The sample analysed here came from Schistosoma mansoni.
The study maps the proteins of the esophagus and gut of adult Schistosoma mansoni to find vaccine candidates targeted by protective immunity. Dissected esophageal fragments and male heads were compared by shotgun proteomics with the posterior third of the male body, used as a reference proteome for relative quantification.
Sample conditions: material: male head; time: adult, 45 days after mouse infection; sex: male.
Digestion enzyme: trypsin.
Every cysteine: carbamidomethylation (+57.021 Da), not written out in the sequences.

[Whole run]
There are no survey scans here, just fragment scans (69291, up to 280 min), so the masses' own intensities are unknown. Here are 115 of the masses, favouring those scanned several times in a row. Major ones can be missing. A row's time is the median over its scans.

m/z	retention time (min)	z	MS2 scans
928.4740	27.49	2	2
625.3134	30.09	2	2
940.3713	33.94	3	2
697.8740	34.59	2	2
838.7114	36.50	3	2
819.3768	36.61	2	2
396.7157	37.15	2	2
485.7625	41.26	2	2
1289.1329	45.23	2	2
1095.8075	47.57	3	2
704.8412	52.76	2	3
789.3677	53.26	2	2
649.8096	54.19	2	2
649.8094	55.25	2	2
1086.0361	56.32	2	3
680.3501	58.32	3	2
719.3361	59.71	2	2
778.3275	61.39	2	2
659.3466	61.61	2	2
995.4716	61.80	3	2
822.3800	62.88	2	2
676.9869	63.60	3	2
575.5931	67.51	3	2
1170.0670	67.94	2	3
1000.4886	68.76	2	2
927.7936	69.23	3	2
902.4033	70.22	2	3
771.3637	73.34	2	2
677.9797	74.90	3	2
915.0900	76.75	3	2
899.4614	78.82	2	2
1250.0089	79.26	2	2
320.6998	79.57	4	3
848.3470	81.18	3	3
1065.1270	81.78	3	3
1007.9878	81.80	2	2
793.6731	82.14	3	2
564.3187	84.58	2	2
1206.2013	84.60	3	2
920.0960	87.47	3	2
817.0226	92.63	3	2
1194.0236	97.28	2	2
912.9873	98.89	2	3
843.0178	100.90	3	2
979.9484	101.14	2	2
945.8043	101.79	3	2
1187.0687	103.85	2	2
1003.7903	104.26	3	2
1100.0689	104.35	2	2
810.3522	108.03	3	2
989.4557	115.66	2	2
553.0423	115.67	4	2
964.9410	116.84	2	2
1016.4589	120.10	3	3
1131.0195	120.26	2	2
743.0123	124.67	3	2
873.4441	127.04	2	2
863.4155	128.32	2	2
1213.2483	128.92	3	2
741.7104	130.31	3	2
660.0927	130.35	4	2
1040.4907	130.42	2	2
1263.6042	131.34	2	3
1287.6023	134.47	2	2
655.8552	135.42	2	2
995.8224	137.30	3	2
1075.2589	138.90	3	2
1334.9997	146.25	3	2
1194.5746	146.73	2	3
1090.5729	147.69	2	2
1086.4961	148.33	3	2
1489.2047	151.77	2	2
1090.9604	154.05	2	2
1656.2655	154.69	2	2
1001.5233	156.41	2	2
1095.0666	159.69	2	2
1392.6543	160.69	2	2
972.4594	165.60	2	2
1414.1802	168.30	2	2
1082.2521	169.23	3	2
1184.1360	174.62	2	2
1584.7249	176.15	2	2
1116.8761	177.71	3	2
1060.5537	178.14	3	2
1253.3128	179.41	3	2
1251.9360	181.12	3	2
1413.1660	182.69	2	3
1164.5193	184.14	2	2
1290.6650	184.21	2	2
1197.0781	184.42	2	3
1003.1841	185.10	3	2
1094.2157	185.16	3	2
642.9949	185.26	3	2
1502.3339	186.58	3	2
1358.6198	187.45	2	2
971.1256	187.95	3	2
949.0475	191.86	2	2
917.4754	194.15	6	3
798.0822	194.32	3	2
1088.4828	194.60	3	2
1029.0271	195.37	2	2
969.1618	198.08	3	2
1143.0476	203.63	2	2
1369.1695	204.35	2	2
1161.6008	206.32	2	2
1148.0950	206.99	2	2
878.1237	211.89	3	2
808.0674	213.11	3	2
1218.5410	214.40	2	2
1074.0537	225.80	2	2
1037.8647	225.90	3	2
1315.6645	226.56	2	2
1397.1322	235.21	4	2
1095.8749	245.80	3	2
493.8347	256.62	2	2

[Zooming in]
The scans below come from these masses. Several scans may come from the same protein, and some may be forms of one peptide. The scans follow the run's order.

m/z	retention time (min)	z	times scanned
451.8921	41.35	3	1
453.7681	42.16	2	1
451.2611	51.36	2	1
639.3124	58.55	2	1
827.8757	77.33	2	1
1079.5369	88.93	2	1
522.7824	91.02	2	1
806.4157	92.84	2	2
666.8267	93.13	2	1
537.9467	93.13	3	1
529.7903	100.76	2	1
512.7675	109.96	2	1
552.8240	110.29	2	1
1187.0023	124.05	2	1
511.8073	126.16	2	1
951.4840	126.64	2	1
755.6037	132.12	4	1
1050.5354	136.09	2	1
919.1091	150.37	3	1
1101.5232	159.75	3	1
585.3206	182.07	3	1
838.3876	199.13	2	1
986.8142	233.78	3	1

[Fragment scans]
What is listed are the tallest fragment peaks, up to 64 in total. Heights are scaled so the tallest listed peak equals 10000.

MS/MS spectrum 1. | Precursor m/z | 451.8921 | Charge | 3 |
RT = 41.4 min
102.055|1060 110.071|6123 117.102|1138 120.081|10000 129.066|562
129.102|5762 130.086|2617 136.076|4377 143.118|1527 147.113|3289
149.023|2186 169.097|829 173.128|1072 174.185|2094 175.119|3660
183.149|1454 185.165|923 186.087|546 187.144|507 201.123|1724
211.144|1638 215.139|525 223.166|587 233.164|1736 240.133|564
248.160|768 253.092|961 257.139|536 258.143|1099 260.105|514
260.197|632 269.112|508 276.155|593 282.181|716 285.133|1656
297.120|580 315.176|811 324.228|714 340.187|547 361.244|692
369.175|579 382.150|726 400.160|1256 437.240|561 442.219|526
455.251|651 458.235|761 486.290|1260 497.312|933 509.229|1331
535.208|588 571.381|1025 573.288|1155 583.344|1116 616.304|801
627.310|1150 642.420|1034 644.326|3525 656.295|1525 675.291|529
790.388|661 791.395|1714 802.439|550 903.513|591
Peak labels:
- y1, 147.11
- y2, 276.16
- y4, 486.29
- y5, 583.34
- b2, 285.13
- b3, 400.16
- y1-H2O, 129.10
- y1-NH3, 130.09
- y2-H2O, 258.14
- b3-H2O, 382.15
- a2, 257.14
- int(PLE), 340.19
- int(PPLE), 437.24
- imm. E, 102.06
- imm. H, 110.07
- imm. F, 120.08
Putative IDs:
- FHDFHSPPLEK (0.99)

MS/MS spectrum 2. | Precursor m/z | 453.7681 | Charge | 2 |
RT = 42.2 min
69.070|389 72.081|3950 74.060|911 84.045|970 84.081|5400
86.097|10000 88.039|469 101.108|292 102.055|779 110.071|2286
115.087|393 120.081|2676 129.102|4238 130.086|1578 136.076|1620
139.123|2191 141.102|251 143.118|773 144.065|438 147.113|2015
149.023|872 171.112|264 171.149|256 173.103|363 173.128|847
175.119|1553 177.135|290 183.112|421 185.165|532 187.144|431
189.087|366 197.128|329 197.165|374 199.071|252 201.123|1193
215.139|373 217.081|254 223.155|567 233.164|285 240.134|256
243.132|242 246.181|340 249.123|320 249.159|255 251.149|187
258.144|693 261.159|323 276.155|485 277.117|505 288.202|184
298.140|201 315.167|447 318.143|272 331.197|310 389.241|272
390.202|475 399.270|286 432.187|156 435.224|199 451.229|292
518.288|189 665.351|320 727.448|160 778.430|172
Peak labels:
- y1, 147.11
- y2, 276.16
- y3, 389.24
- y5, 665.35
- y6, 778.43
- b4, 518.29
- y1-H2O, 129.10
- y1-NH3, 130.09
- y2-H2O, 258.14
- a1, 101.11
- int(LFE), 390.20
- imm. E-H2O, 84.05
- imm. K-NH3, 84.08
- imm. L/I, 86.10
- imm. E, 102.06
- imm. F, 120.08
Putative IDs:
- KLFELEK (0.95)

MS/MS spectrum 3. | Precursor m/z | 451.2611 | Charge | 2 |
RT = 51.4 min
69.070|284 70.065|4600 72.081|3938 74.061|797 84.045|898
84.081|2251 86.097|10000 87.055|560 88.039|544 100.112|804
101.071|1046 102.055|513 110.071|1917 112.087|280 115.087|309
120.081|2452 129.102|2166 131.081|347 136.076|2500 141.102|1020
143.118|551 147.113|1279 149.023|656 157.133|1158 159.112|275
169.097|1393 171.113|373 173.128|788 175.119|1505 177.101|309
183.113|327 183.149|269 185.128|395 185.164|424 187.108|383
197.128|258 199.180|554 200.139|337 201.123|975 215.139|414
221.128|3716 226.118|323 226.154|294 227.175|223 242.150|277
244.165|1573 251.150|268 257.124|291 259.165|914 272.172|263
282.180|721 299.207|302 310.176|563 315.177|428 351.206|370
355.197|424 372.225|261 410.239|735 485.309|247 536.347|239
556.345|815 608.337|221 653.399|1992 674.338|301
Peak labels:
- y1, 147.11
- y2, 244.17
- y3, 372.23
- y4, 485.31
- y5, 556.35
- y6, 653.40
- y1-H2O, 129.10
- y2-H2O, 226.15
- y3-NH3, 355.20
- a1, 74.06
- a2, 221.13
- int(PA-CO), 141.10
- int(AL-CO), 157.13
- int(PA), 169.10
- int(AL), 185.13
- int(QP), 226.12
- int(LQ), 242.15
- int(PAL), 282.18
- int(PALQ), 410.24
- imm. P, 70.07
- imm. Q-NH3, 84.05
- imm. K-NH3, 84.08
- imm. L/I, 86.10
- imm. Q, 101.07
- imm. F, 120.08
Putative IDs:
- TFPALQPK (0.99)

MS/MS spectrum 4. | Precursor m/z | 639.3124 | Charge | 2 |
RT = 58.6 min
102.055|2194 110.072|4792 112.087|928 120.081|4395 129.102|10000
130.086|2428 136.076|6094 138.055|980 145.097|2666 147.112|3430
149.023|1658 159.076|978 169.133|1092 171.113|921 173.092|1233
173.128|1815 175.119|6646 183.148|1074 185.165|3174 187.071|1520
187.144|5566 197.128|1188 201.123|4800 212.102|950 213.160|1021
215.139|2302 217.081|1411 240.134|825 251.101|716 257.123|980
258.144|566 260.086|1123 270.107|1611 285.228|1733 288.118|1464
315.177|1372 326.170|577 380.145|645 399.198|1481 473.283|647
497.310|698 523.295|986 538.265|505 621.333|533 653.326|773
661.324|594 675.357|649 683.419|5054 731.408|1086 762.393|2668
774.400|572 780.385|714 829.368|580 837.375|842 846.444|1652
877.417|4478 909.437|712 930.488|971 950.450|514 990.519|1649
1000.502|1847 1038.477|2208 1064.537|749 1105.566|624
Peak labels:
- y1, 175.12
- y5, 675.36
- y6, 762.39
- y7, 877.42
- b2, 187.07
- b3, 288.12
- b3-H2O, 270.11
- a2, 159.08
- imm. R-NH3, 112.09
Putative IDs:
- ADTIDSQQLMR (0.99)

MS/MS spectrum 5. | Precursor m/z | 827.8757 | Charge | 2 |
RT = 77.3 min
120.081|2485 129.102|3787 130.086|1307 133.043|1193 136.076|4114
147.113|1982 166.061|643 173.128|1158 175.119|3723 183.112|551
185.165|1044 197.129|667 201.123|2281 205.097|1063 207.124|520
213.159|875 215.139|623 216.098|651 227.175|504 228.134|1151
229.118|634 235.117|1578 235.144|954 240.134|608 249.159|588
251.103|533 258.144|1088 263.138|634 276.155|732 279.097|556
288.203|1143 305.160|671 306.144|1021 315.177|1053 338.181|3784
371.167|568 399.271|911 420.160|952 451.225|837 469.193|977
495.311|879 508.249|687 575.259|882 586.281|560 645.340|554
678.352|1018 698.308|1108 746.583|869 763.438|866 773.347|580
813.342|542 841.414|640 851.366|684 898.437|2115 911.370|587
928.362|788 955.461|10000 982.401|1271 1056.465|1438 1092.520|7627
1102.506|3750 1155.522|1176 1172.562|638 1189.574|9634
Peak labels:
- y1, 175.12
- y3, 451.23
- y4, 508.25
- y6, 678.35
- y7, 841.41
- y8, 898.44
- y9, 955.46
- y10, 1092.52
- y11, 1189.57
- b2, 205.10
- b3, 306.14
- y11-H2O^2+, 586.28
- int(PH-CO), 207.12
- int(GLG), 228.13
- int(PH), 235.12
- imm. F, 120.08
- imm. C(cam), 133.04
- imm. Y, 136.08
Putative IDs:
- FGTCPHGGYGLGFER (0.99)

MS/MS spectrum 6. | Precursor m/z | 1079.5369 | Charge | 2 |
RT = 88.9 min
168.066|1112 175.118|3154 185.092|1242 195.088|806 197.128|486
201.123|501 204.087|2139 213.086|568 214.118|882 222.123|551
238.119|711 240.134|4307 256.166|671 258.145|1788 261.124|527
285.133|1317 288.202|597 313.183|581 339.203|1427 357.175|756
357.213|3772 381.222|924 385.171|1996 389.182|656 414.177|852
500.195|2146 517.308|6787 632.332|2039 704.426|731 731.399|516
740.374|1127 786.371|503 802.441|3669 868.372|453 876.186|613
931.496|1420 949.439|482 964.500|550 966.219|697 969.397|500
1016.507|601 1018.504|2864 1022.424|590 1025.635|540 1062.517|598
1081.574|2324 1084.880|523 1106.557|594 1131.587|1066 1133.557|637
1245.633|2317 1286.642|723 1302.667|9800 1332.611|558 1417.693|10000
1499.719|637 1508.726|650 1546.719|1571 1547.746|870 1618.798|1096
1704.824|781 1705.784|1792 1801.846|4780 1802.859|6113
Peak labels:
- y1, 175.12
- y2, 288.20
- y4, 517.31
- y5, 632.33
- y6, 731.40
- y7, 802.44
- y8, 931.50
- y9, 1018.50
- y10, 1131.59
- y11, 1245.63
- y12, 1302.67
- y13, 1417.69
- y14, 1546.72
- y16, 1704.82
- y17, 1801.85
- b2, 258.15
- b3, 357.21
- b2-H2O, 240.13
- b3-H2O, 339.20
- b15-H2O, 1508.73
- int(PS), 185.09
- int(VP), 197.13
- int(LS), 201.12
- int(PSAE), 385.17
- int(PSAEN(deam)), 500.20
- y17 isotope, 1802.86
Putative IDs:
- EKVPSAEN(deam)GNLSEAVDTQLR (0.99)

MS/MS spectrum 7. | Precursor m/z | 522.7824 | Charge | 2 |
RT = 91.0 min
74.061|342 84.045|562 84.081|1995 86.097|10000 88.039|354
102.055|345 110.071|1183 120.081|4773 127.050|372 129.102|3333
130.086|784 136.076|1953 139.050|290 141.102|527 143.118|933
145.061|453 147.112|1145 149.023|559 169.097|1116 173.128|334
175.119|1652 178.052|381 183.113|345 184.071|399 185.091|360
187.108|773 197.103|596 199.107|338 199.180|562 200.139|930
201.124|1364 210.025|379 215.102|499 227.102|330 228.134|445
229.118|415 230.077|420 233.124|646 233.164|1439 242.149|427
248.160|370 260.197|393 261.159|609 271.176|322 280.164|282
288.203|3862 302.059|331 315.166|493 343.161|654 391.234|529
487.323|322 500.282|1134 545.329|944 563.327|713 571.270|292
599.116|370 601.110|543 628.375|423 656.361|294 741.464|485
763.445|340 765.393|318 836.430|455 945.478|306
Peak labels:
- y1, 147.11
- y2, 260.20
- y4, 487.32
- y8, 945.48
- b2, 215.10
- y1-H2O, 129.10
- y1-NH3, 130.09
- a2, 187.11
- int(IDN), 343.16
- imm. K-NH3, 84.08
- imm. L/I, 86.10
- imm. D, 88.04
Putative IDs:
- VDDIDNLLK (0.99)

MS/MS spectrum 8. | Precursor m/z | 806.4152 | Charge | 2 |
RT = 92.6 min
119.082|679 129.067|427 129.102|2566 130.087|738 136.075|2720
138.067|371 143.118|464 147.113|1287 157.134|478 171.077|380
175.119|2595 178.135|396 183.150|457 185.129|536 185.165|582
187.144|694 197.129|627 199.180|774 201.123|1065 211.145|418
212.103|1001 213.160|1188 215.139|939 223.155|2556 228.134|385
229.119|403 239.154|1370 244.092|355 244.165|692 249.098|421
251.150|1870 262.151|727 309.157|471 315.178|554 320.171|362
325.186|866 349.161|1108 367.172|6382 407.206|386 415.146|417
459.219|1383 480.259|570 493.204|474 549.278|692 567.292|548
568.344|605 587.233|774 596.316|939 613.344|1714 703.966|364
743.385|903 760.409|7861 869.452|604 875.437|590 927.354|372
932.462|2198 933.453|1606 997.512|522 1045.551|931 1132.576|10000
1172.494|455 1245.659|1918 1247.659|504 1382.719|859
Peak labels:
- y1, 175.12
- y5, 613.34
- y6, 760.41
- y7, 875.44
- y8, 932.46
- y9, 1045.55
- y10, 1132.58
- y11, 1245.66
- y12, 1382.72
- b3, 367.17
- b4, 480.26
- b5, 567.29
- y5-NH3, 596.32
- y6-NH3, 743.39
- b2-H2O, 212.10
- b3-H2O, 349.16
- b5-H2O, 549.28
- int(IS), 201.12
- int(HI-CO), 223.16
- int(NI), 228.13
- int(HI), 251.15
- int(PNI), 325.19
Putative IDs:
- TQHISIGDFPNINR (0.99)

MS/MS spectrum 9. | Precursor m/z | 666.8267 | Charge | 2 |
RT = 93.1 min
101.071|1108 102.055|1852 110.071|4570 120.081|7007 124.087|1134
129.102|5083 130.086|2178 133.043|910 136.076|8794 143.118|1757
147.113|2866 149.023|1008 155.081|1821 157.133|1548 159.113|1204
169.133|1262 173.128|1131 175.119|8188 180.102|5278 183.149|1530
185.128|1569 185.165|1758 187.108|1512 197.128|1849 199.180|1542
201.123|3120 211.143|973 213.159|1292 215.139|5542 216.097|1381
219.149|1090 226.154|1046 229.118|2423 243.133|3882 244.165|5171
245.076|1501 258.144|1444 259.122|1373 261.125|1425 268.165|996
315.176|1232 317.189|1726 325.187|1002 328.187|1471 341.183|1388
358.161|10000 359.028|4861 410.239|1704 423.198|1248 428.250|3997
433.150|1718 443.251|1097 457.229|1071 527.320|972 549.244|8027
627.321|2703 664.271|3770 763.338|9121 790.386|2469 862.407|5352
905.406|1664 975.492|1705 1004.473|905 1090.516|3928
Peak labels:
- y1, 175.12
- y4, 549.24
- y5, 664.27
- y6, 763.34
- y7, 862.41
- y8, 975.49
- y9, 1090.52
- b2, 243.13
- b3, 358.16
- y3-NH3, 433.15
- y7-NH3^2+, 423.20
- a2, 215.14
- int(DLV), 328.19
- int(EDLV), 457.23
- imm. E, 102.06
- imm. C(cam), 133.04
Putative IDs:
- IEDLVVDVCDR (0.99)

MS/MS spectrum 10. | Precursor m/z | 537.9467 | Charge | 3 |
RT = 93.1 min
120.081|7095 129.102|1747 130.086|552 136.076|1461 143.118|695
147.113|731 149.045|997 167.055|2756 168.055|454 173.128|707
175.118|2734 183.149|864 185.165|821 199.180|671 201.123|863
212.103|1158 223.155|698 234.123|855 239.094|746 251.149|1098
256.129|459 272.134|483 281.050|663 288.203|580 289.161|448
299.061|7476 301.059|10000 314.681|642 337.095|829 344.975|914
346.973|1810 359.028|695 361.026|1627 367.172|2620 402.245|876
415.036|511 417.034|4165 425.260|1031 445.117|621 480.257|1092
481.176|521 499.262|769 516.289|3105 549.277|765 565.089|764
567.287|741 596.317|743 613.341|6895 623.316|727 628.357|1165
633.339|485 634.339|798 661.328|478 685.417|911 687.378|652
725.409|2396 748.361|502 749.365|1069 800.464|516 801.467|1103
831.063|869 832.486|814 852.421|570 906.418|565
Same neutral mass as scan 8, at another charge. Shared peaks include that scan's b3, b4, b5, y1 and y5.
Peak labels:
- y1, 175.12
- y2, 289.16
- y3, 402.25
- y4, 516.29
- y5, 613.34
- b3, 367.17
- b4, 480.26
- b5, 567.29
- b8, 852.42
- y2-NH3, 272.13
- y4-NH3, 499.26
- y5-NH3, 596.32
- b2-H2O, 212.10
- b5-H2O, 549.28
- imm. F, 120.08
Putative IDs:
- TQHISIGDFPNINR (0.99)

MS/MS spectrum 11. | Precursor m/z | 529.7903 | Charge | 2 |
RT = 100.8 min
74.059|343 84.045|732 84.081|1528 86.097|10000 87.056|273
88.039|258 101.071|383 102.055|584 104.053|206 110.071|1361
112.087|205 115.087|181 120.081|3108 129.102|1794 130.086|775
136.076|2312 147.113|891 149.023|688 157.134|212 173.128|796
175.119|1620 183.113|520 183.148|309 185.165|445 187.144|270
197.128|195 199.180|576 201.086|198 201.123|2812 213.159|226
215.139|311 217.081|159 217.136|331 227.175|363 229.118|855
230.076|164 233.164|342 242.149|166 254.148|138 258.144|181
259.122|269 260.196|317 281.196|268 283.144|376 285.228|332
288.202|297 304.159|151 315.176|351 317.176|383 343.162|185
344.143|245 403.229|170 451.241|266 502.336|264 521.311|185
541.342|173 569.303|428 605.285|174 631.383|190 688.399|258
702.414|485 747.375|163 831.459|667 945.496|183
Peak labels: none
Putative IDs: no reliable match

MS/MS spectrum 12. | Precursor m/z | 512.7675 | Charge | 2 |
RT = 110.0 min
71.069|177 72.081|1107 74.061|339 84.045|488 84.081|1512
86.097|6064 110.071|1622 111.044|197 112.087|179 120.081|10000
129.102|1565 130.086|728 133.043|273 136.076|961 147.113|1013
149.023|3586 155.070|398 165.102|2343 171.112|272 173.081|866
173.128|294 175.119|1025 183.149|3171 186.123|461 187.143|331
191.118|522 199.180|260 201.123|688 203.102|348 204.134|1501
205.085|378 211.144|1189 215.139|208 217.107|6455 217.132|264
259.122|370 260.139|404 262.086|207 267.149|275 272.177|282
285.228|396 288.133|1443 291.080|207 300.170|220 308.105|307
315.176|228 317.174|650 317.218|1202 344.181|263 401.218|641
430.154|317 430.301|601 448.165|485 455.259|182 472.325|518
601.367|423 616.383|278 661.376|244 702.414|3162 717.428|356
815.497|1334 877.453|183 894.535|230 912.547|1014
Peak labels:
- y1, 147.11
- y2, 204.13
- y3, 317.22
- y4, 430.30
- y5, 616.38
- y6, 717.43
- y7, 877.45
- b2, 308.11
- y1-H2O, 129.10
- y1-NH3, 130.09
- y2-H2O, 186.12
- int(TWL), 401.22
- int(CTW-H2O), 430.15
- int(CTW), 448.17
- imm. T, 74.06
- imm. K-NH3, 84.08
- imm. L/I, 86.10
- imm. F, 120.08
- imm. C(cam), 133.04
Putative IDs:
- FCTWLLGK (0.99)
Probable co-eluting peptide: IPITELLAR, 2+, precursor 513.32. Ions: y1 175.12, b2 211.14, y4 472.33, y5 601.37, y6 702.41, y7 815.50, y8 912.55

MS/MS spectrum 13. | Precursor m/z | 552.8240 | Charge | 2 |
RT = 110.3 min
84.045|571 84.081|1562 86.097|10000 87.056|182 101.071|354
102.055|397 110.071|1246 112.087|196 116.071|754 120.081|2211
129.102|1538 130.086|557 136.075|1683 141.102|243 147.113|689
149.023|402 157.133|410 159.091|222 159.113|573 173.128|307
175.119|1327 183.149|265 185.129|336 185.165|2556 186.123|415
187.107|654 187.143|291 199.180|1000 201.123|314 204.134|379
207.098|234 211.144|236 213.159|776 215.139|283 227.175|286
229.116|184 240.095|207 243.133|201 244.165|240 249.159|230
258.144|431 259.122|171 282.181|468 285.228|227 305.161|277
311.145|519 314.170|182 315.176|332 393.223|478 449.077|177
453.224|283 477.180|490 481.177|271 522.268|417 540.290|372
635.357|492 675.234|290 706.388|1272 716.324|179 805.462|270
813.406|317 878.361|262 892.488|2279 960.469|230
Peak labels:
- y1, 175.12
- y3, 393.22
- y4, 522.27
- y6, 706.39
- y7, 805.46
- y8, 892.49
- b2, 213.16
- y2-NH3, 305.16
- b3-H2O, 282.18
- a2, 185.17
- int(AL-CO), 157.13
- int(VS-CO), 159.11
- int(AL), 185.13
- int(VS), 187.11
- int(LE-CO), 215.14
- int(LE), 243.13
- int(SVA), 258.14
- int(ALE), 314.17
- imm. E-H2O, 84.05
- imm. L/I, 86.10
- imm. E, 102.06
- imm. R-NH3, 112.09
- imm. F, 120.08
Putative IDs:
- LVSVALEAFR (0.99)

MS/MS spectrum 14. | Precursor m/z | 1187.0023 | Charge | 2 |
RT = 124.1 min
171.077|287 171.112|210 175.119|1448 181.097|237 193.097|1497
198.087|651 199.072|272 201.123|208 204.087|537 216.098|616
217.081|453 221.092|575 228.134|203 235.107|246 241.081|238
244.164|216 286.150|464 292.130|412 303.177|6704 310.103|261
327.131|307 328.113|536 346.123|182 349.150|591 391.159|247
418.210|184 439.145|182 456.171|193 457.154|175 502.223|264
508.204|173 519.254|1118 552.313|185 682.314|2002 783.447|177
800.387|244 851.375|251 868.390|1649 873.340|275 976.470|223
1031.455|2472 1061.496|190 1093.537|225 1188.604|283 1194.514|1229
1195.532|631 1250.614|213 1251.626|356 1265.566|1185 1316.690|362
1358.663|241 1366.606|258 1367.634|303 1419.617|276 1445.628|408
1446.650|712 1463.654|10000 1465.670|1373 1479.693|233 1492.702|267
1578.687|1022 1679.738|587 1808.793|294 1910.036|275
Peak labels:
- y1, 175.12
- y2, 303.18
- y3, 418.21
- y4, 519.25
- y5, 682.31
- y6, 868.39
- y7, 1031.46
- y8, 1194.51
- y9, 1265.57
- y10, 1366.61
- y11, 1463.65
- y12, 1578.69
- y13, 1679.74
- y14, 1808.79
- b2, 221.09
- b3, 349.15
- y2-NH3, 286.15
- y4-NH3, 502.22
- y6-NH3, 851.38
- y11-H2O, 1445.63
- y11-NH3, 1446.65
- a2, 193.10
- int(QS-H2O), 198.09
- int(SE-H2O), 199.07
- int(QS), 216.10
- int(SE), 217.08
- int(AY), 235.11
- int(YQ), 292.13
- int(YY), 327.13
- int(SEE-H2O), 328.11
- int(SEE), 346.12
- int(YQSE), 508.20
Putative IDs:
- GYQSEETDPTAYYWYTDQR (0.99)

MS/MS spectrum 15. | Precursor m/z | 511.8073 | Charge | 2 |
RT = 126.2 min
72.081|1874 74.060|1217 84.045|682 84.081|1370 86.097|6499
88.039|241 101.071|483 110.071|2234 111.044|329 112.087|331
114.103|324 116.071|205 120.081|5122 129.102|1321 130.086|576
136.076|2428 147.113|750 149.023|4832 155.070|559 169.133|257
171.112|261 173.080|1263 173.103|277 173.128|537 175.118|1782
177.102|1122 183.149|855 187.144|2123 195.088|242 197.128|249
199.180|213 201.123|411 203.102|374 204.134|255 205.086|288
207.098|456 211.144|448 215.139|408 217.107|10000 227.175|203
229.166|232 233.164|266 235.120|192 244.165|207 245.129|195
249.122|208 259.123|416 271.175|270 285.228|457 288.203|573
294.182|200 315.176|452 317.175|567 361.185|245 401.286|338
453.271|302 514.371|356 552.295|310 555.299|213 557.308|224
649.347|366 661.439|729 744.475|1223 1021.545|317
Peak labels:
- y1, 175.12
- y2, 288.20
- y3, 401.29
- y4, 514.37
- y5, 661.44
- b2, 215.14
- y2-NH3, 271.18
- y6-CH4SO, 744.48
- b2-H2O, 197.13
- a1, 74.06
- a2, 187.14
- imm. L/I, 86.10
- imm. R-NH3, 112.09
- imm. F, 120.08
Putative IDs:
- TLM(ox)FIILR (0.99)

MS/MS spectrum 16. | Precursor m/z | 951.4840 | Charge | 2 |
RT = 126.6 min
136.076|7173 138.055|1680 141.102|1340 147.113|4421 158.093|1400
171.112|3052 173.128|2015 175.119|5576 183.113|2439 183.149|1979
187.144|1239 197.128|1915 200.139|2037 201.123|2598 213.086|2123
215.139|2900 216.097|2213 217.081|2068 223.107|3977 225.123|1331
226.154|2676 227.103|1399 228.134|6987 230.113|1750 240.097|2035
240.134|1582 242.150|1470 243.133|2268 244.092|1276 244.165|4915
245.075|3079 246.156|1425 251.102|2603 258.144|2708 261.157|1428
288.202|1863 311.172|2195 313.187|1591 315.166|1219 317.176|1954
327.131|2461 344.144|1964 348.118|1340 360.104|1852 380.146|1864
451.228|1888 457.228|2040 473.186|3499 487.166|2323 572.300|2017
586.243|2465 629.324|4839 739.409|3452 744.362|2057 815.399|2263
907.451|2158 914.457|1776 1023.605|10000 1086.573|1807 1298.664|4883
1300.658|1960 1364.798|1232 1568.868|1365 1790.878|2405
Peak labels: none
Putative IDs: no reliable match

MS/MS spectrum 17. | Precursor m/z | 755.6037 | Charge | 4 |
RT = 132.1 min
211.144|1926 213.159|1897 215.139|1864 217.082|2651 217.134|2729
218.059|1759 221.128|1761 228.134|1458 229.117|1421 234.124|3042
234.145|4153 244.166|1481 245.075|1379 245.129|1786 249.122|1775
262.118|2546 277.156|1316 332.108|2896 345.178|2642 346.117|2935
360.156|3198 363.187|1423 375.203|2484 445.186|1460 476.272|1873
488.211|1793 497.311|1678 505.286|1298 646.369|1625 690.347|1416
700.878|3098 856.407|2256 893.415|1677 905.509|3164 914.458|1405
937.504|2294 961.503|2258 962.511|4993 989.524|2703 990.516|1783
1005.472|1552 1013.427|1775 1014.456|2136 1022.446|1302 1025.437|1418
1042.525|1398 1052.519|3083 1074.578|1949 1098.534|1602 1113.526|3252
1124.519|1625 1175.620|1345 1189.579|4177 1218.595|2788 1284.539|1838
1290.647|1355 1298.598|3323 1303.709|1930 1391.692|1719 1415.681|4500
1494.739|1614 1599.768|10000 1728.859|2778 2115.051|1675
Peak labels: none
Putative IDs: no peptide assigned

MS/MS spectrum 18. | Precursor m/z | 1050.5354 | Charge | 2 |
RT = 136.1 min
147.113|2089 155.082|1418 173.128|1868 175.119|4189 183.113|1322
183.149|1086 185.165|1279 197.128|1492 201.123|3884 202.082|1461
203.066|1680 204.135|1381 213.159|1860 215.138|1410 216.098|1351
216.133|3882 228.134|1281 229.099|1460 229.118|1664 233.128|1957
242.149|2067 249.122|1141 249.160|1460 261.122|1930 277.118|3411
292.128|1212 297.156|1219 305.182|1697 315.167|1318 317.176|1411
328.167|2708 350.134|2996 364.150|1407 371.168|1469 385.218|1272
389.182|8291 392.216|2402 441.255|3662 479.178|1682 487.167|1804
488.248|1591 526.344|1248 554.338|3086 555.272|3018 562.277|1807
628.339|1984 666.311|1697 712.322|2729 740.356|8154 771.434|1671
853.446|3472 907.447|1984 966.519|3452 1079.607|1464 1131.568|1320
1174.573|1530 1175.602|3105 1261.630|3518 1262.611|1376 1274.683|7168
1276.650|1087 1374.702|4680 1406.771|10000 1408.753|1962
Peak labels:
- y1, 147.11
- y2, 204.14
- y3, 305.18
- y4, 392.22
- y5, 555.27
- y7, 740.36
- y8, 853.45
- y9, 966.52
- y10, 1079.61
- y13, 1406.77
- b2, 203.07
- b3, 350.13
- b4, 479.18
- y6-NH3, 666.31
- int(PMV), 328.17
- int(FES), 364.15
- int(PMVL), 441.26
- int(PMVLL), 554.34
Putative IDs:
- SDFESKPMVLLIGQYSTGK (0.99)

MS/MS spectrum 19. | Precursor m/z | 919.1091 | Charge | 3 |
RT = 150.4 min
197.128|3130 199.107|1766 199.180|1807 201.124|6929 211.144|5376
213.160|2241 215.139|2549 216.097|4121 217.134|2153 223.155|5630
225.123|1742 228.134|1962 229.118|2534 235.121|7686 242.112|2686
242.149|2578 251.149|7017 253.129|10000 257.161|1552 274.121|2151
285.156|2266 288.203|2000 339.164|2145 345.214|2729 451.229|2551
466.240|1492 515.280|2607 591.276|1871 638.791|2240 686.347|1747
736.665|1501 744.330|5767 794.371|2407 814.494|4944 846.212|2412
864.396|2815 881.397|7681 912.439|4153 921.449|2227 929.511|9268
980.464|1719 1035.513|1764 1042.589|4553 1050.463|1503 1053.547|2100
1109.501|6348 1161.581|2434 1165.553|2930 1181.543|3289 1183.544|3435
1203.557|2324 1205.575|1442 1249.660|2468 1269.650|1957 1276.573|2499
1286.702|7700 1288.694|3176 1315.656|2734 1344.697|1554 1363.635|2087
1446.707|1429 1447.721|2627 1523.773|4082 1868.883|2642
Peak labels:
- y7, 814.49
- y8, 929.51
- y9, 1042.59
- y11, 1286.70
- b2, 251.15
- b6, 744.33
- b7, 881.40
- b8, 980.46
- b9, 1109.50
- a2, 223.16
- int(LNG), 285.16
Putative IDs:
- HLSEYNHVEAECPFIDLNGLLER (0.90)

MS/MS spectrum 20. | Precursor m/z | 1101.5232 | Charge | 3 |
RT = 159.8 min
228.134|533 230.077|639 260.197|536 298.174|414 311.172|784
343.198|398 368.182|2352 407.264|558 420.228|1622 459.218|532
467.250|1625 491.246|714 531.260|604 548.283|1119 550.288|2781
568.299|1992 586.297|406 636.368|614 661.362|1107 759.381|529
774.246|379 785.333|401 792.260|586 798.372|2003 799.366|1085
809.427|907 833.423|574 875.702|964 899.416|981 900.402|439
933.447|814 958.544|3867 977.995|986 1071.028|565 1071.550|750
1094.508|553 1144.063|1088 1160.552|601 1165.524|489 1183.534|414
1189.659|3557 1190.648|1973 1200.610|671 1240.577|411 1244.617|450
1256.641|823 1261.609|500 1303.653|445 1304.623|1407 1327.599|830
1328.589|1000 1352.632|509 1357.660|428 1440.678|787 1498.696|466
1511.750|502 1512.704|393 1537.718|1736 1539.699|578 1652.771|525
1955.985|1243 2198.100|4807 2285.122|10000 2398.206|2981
Peak labels:
- y2, 260.20
- y15, 1652.77
- y28^2+, 1537.72
- b12, 1304.62
Putative IDs:
- LDENFGLSIEEGAFQDTSIVSLSMNQCGLK (0.15)
- MSAECNINTGHSNSEKQLTTLVQNLENNR (0.10)

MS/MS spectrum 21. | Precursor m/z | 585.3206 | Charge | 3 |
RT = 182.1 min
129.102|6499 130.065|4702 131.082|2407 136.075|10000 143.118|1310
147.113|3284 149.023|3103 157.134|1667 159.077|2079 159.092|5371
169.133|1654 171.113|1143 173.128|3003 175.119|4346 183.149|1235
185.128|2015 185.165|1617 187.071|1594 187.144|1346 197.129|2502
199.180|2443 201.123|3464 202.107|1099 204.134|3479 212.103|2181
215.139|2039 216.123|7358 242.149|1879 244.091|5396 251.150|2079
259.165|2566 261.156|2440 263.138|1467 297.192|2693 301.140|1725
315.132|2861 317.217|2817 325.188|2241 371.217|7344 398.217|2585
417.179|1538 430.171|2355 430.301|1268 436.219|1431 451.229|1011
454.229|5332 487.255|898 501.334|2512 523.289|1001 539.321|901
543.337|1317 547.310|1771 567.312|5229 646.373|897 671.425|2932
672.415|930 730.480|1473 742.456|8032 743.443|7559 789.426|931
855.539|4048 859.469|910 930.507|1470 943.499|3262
Peak labels:
- y1, 147.11
- y2, 204.13
- y3, 317.22
- y4, 430.30
- y5, 501.33
- y8, 859.47
- y9, 930.51
- b2, 159.08
- y1-H2O, 129.10
- y16-H2O^2+, 789.43
- a2, 131.08
- imm. W, 159.09
Putative IDs:
- SAPGGIELVADGWAIIGK (0.90)

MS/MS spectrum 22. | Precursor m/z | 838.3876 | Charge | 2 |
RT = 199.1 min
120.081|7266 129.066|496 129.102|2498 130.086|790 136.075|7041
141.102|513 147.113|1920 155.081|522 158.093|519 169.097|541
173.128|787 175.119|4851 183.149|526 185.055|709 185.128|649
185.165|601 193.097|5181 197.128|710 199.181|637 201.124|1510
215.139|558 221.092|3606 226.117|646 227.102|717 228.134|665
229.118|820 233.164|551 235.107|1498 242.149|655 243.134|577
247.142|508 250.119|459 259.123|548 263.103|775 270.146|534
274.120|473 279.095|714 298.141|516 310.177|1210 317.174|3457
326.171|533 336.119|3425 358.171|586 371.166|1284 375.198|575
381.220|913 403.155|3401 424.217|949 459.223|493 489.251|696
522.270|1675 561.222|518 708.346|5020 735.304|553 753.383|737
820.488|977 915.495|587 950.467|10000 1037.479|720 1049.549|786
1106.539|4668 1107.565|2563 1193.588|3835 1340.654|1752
Peak labels:
- y1, 175.12
- y3, 375.20
- y4, 522.27
- y5, 708.35
- y7, 950.47
- y8, 1049.55
- y10, 1193.59
- y11, 1340.65
- b2, 221.09
- b3, 336.12
- y1-NH3, 158.09
- y3-NH3, 358.17
- a2, 193.10
- int(IE-CO), 215.14
- int(FS), 235.11
- int(IE), 243.13
- int(DF), 263.10
- int(YD), 279.10
- imm. F, 120.08
- imm. Y, 136.08
Putative IDs:
- GYDFSGVIEWFAER (0.99)

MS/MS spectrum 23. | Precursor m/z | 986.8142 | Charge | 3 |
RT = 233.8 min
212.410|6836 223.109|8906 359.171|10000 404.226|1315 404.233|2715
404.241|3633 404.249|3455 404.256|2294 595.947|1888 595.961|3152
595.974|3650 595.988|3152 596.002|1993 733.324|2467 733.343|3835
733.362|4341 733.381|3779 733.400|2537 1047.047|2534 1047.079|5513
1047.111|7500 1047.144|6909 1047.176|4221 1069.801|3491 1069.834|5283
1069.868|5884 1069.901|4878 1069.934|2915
Peak labels: none
Putative IDs: no confident match

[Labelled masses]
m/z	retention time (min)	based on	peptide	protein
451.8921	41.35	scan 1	FHDFHSPPLEK	Eh domain containing/past-1-related (A0A3Q0KGY0)
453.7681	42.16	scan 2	KLFELEK	Eh domain containing/past-1-related (A0A3Q0KGY0)
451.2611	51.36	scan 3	TFPALQPK	Eh domain containing/past-1-related (A0A3Q0KGY0)
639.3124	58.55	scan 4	ADTIDSQQLMR	Eh domain containing/past-1-related (A0A3Q0KGY0)
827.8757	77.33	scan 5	FGTCPHGGYGLGFER	Asparagine--tRNA ligase, cytoplasmic (G4LWW1)
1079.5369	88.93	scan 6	EKVPSAEN(deam)GNLSEAVDTQLR	Asparagine--tRNA ligase, cytoplasmic (G4LWW1)
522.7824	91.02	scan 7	VDDIDNLLK	Asparagine--tRNA ligase, cytoplasmic (G4LWW1)
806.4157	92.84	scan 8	TQHISIGDFPNINR	Eh domain containing/past-1-related (A0A3Q0KGY0)
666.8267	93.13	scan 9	IEDLVVDVCDR	Asparagine--tRNA ligase, cytoplasmic (G4LWW1)
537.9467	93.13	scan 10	TQHISIGDFPNINR	Eh domain containing/past-1-related (A0A3Q0KGY0)
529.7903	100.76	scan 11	unknown	-
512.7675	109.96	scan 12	FCTWLLGK	Asparagine--tRNA ligase, cytoplasmic (G4LWW1)
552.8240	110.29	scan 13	LVSVALEAFR	Asparagine--tRNA ligase, cytoplasmic (G4LWW1)
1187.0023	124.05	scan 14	GYQSEETDPTAYYWYTDQR	Asparagine--tRNA ligase, cytoplasmic (G4LWW1)
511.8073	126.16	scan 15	TLM(ox)FIILR	Asparagine--tRNA ligase, cytoplasmic (G4LWW1)
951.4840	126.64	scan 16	unknown	-
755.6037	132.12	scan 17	unknown	-
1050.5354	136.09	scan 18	SDFESKPMVLLIGQYSTGK	Eh domain containing/past-1-related (A0A3Q0KGY0)
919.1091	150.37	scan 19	HLSEYNHVEAECPFIDLNGLLER	Asparagine--tRNA ligase, cytoplasmic (G4LWW1)
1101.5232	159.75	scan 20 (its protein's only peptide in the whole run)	LDENFGLSIEEGAFQDTSIVSLSMNQCGLK (only a guess)	LRRCT domain-containing protein (A0A3Q0KC46), if the peptide is right (rests on one peptide)
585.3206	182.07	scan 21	SAPGGIELVADGWAIIGK	Asparagine--tRNA ligase, cytoplasmic (G4LWW1)
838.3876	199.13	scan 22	GYDFSGVIEWFAER	Eh domain containing/past-1-related (A0A3Q0KGY0)
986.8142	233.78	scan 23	unknown	-

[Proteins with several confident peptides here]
- Scans 1, 2, 3, 4, 8, 10, 18 and 22: 7 peptides of Eh domain containing/past-1-related (A0A3Q0KGY0). These scans cover residues 40-69, 166-179, 219-229, 267-273, 343-356 and 368-375 of its 544 residues.
- Scans 5, 6, 7, 9, 12, 13, 14, 15, 19 and 21: 10 peptides of Asparagine--tRNA ligase, cytoplasmic (G4LWW1). These scans cover residues 81-100, 139-146, 189-206, 244-253, 327-360, 474-501 and 503-525 of its 543 residues.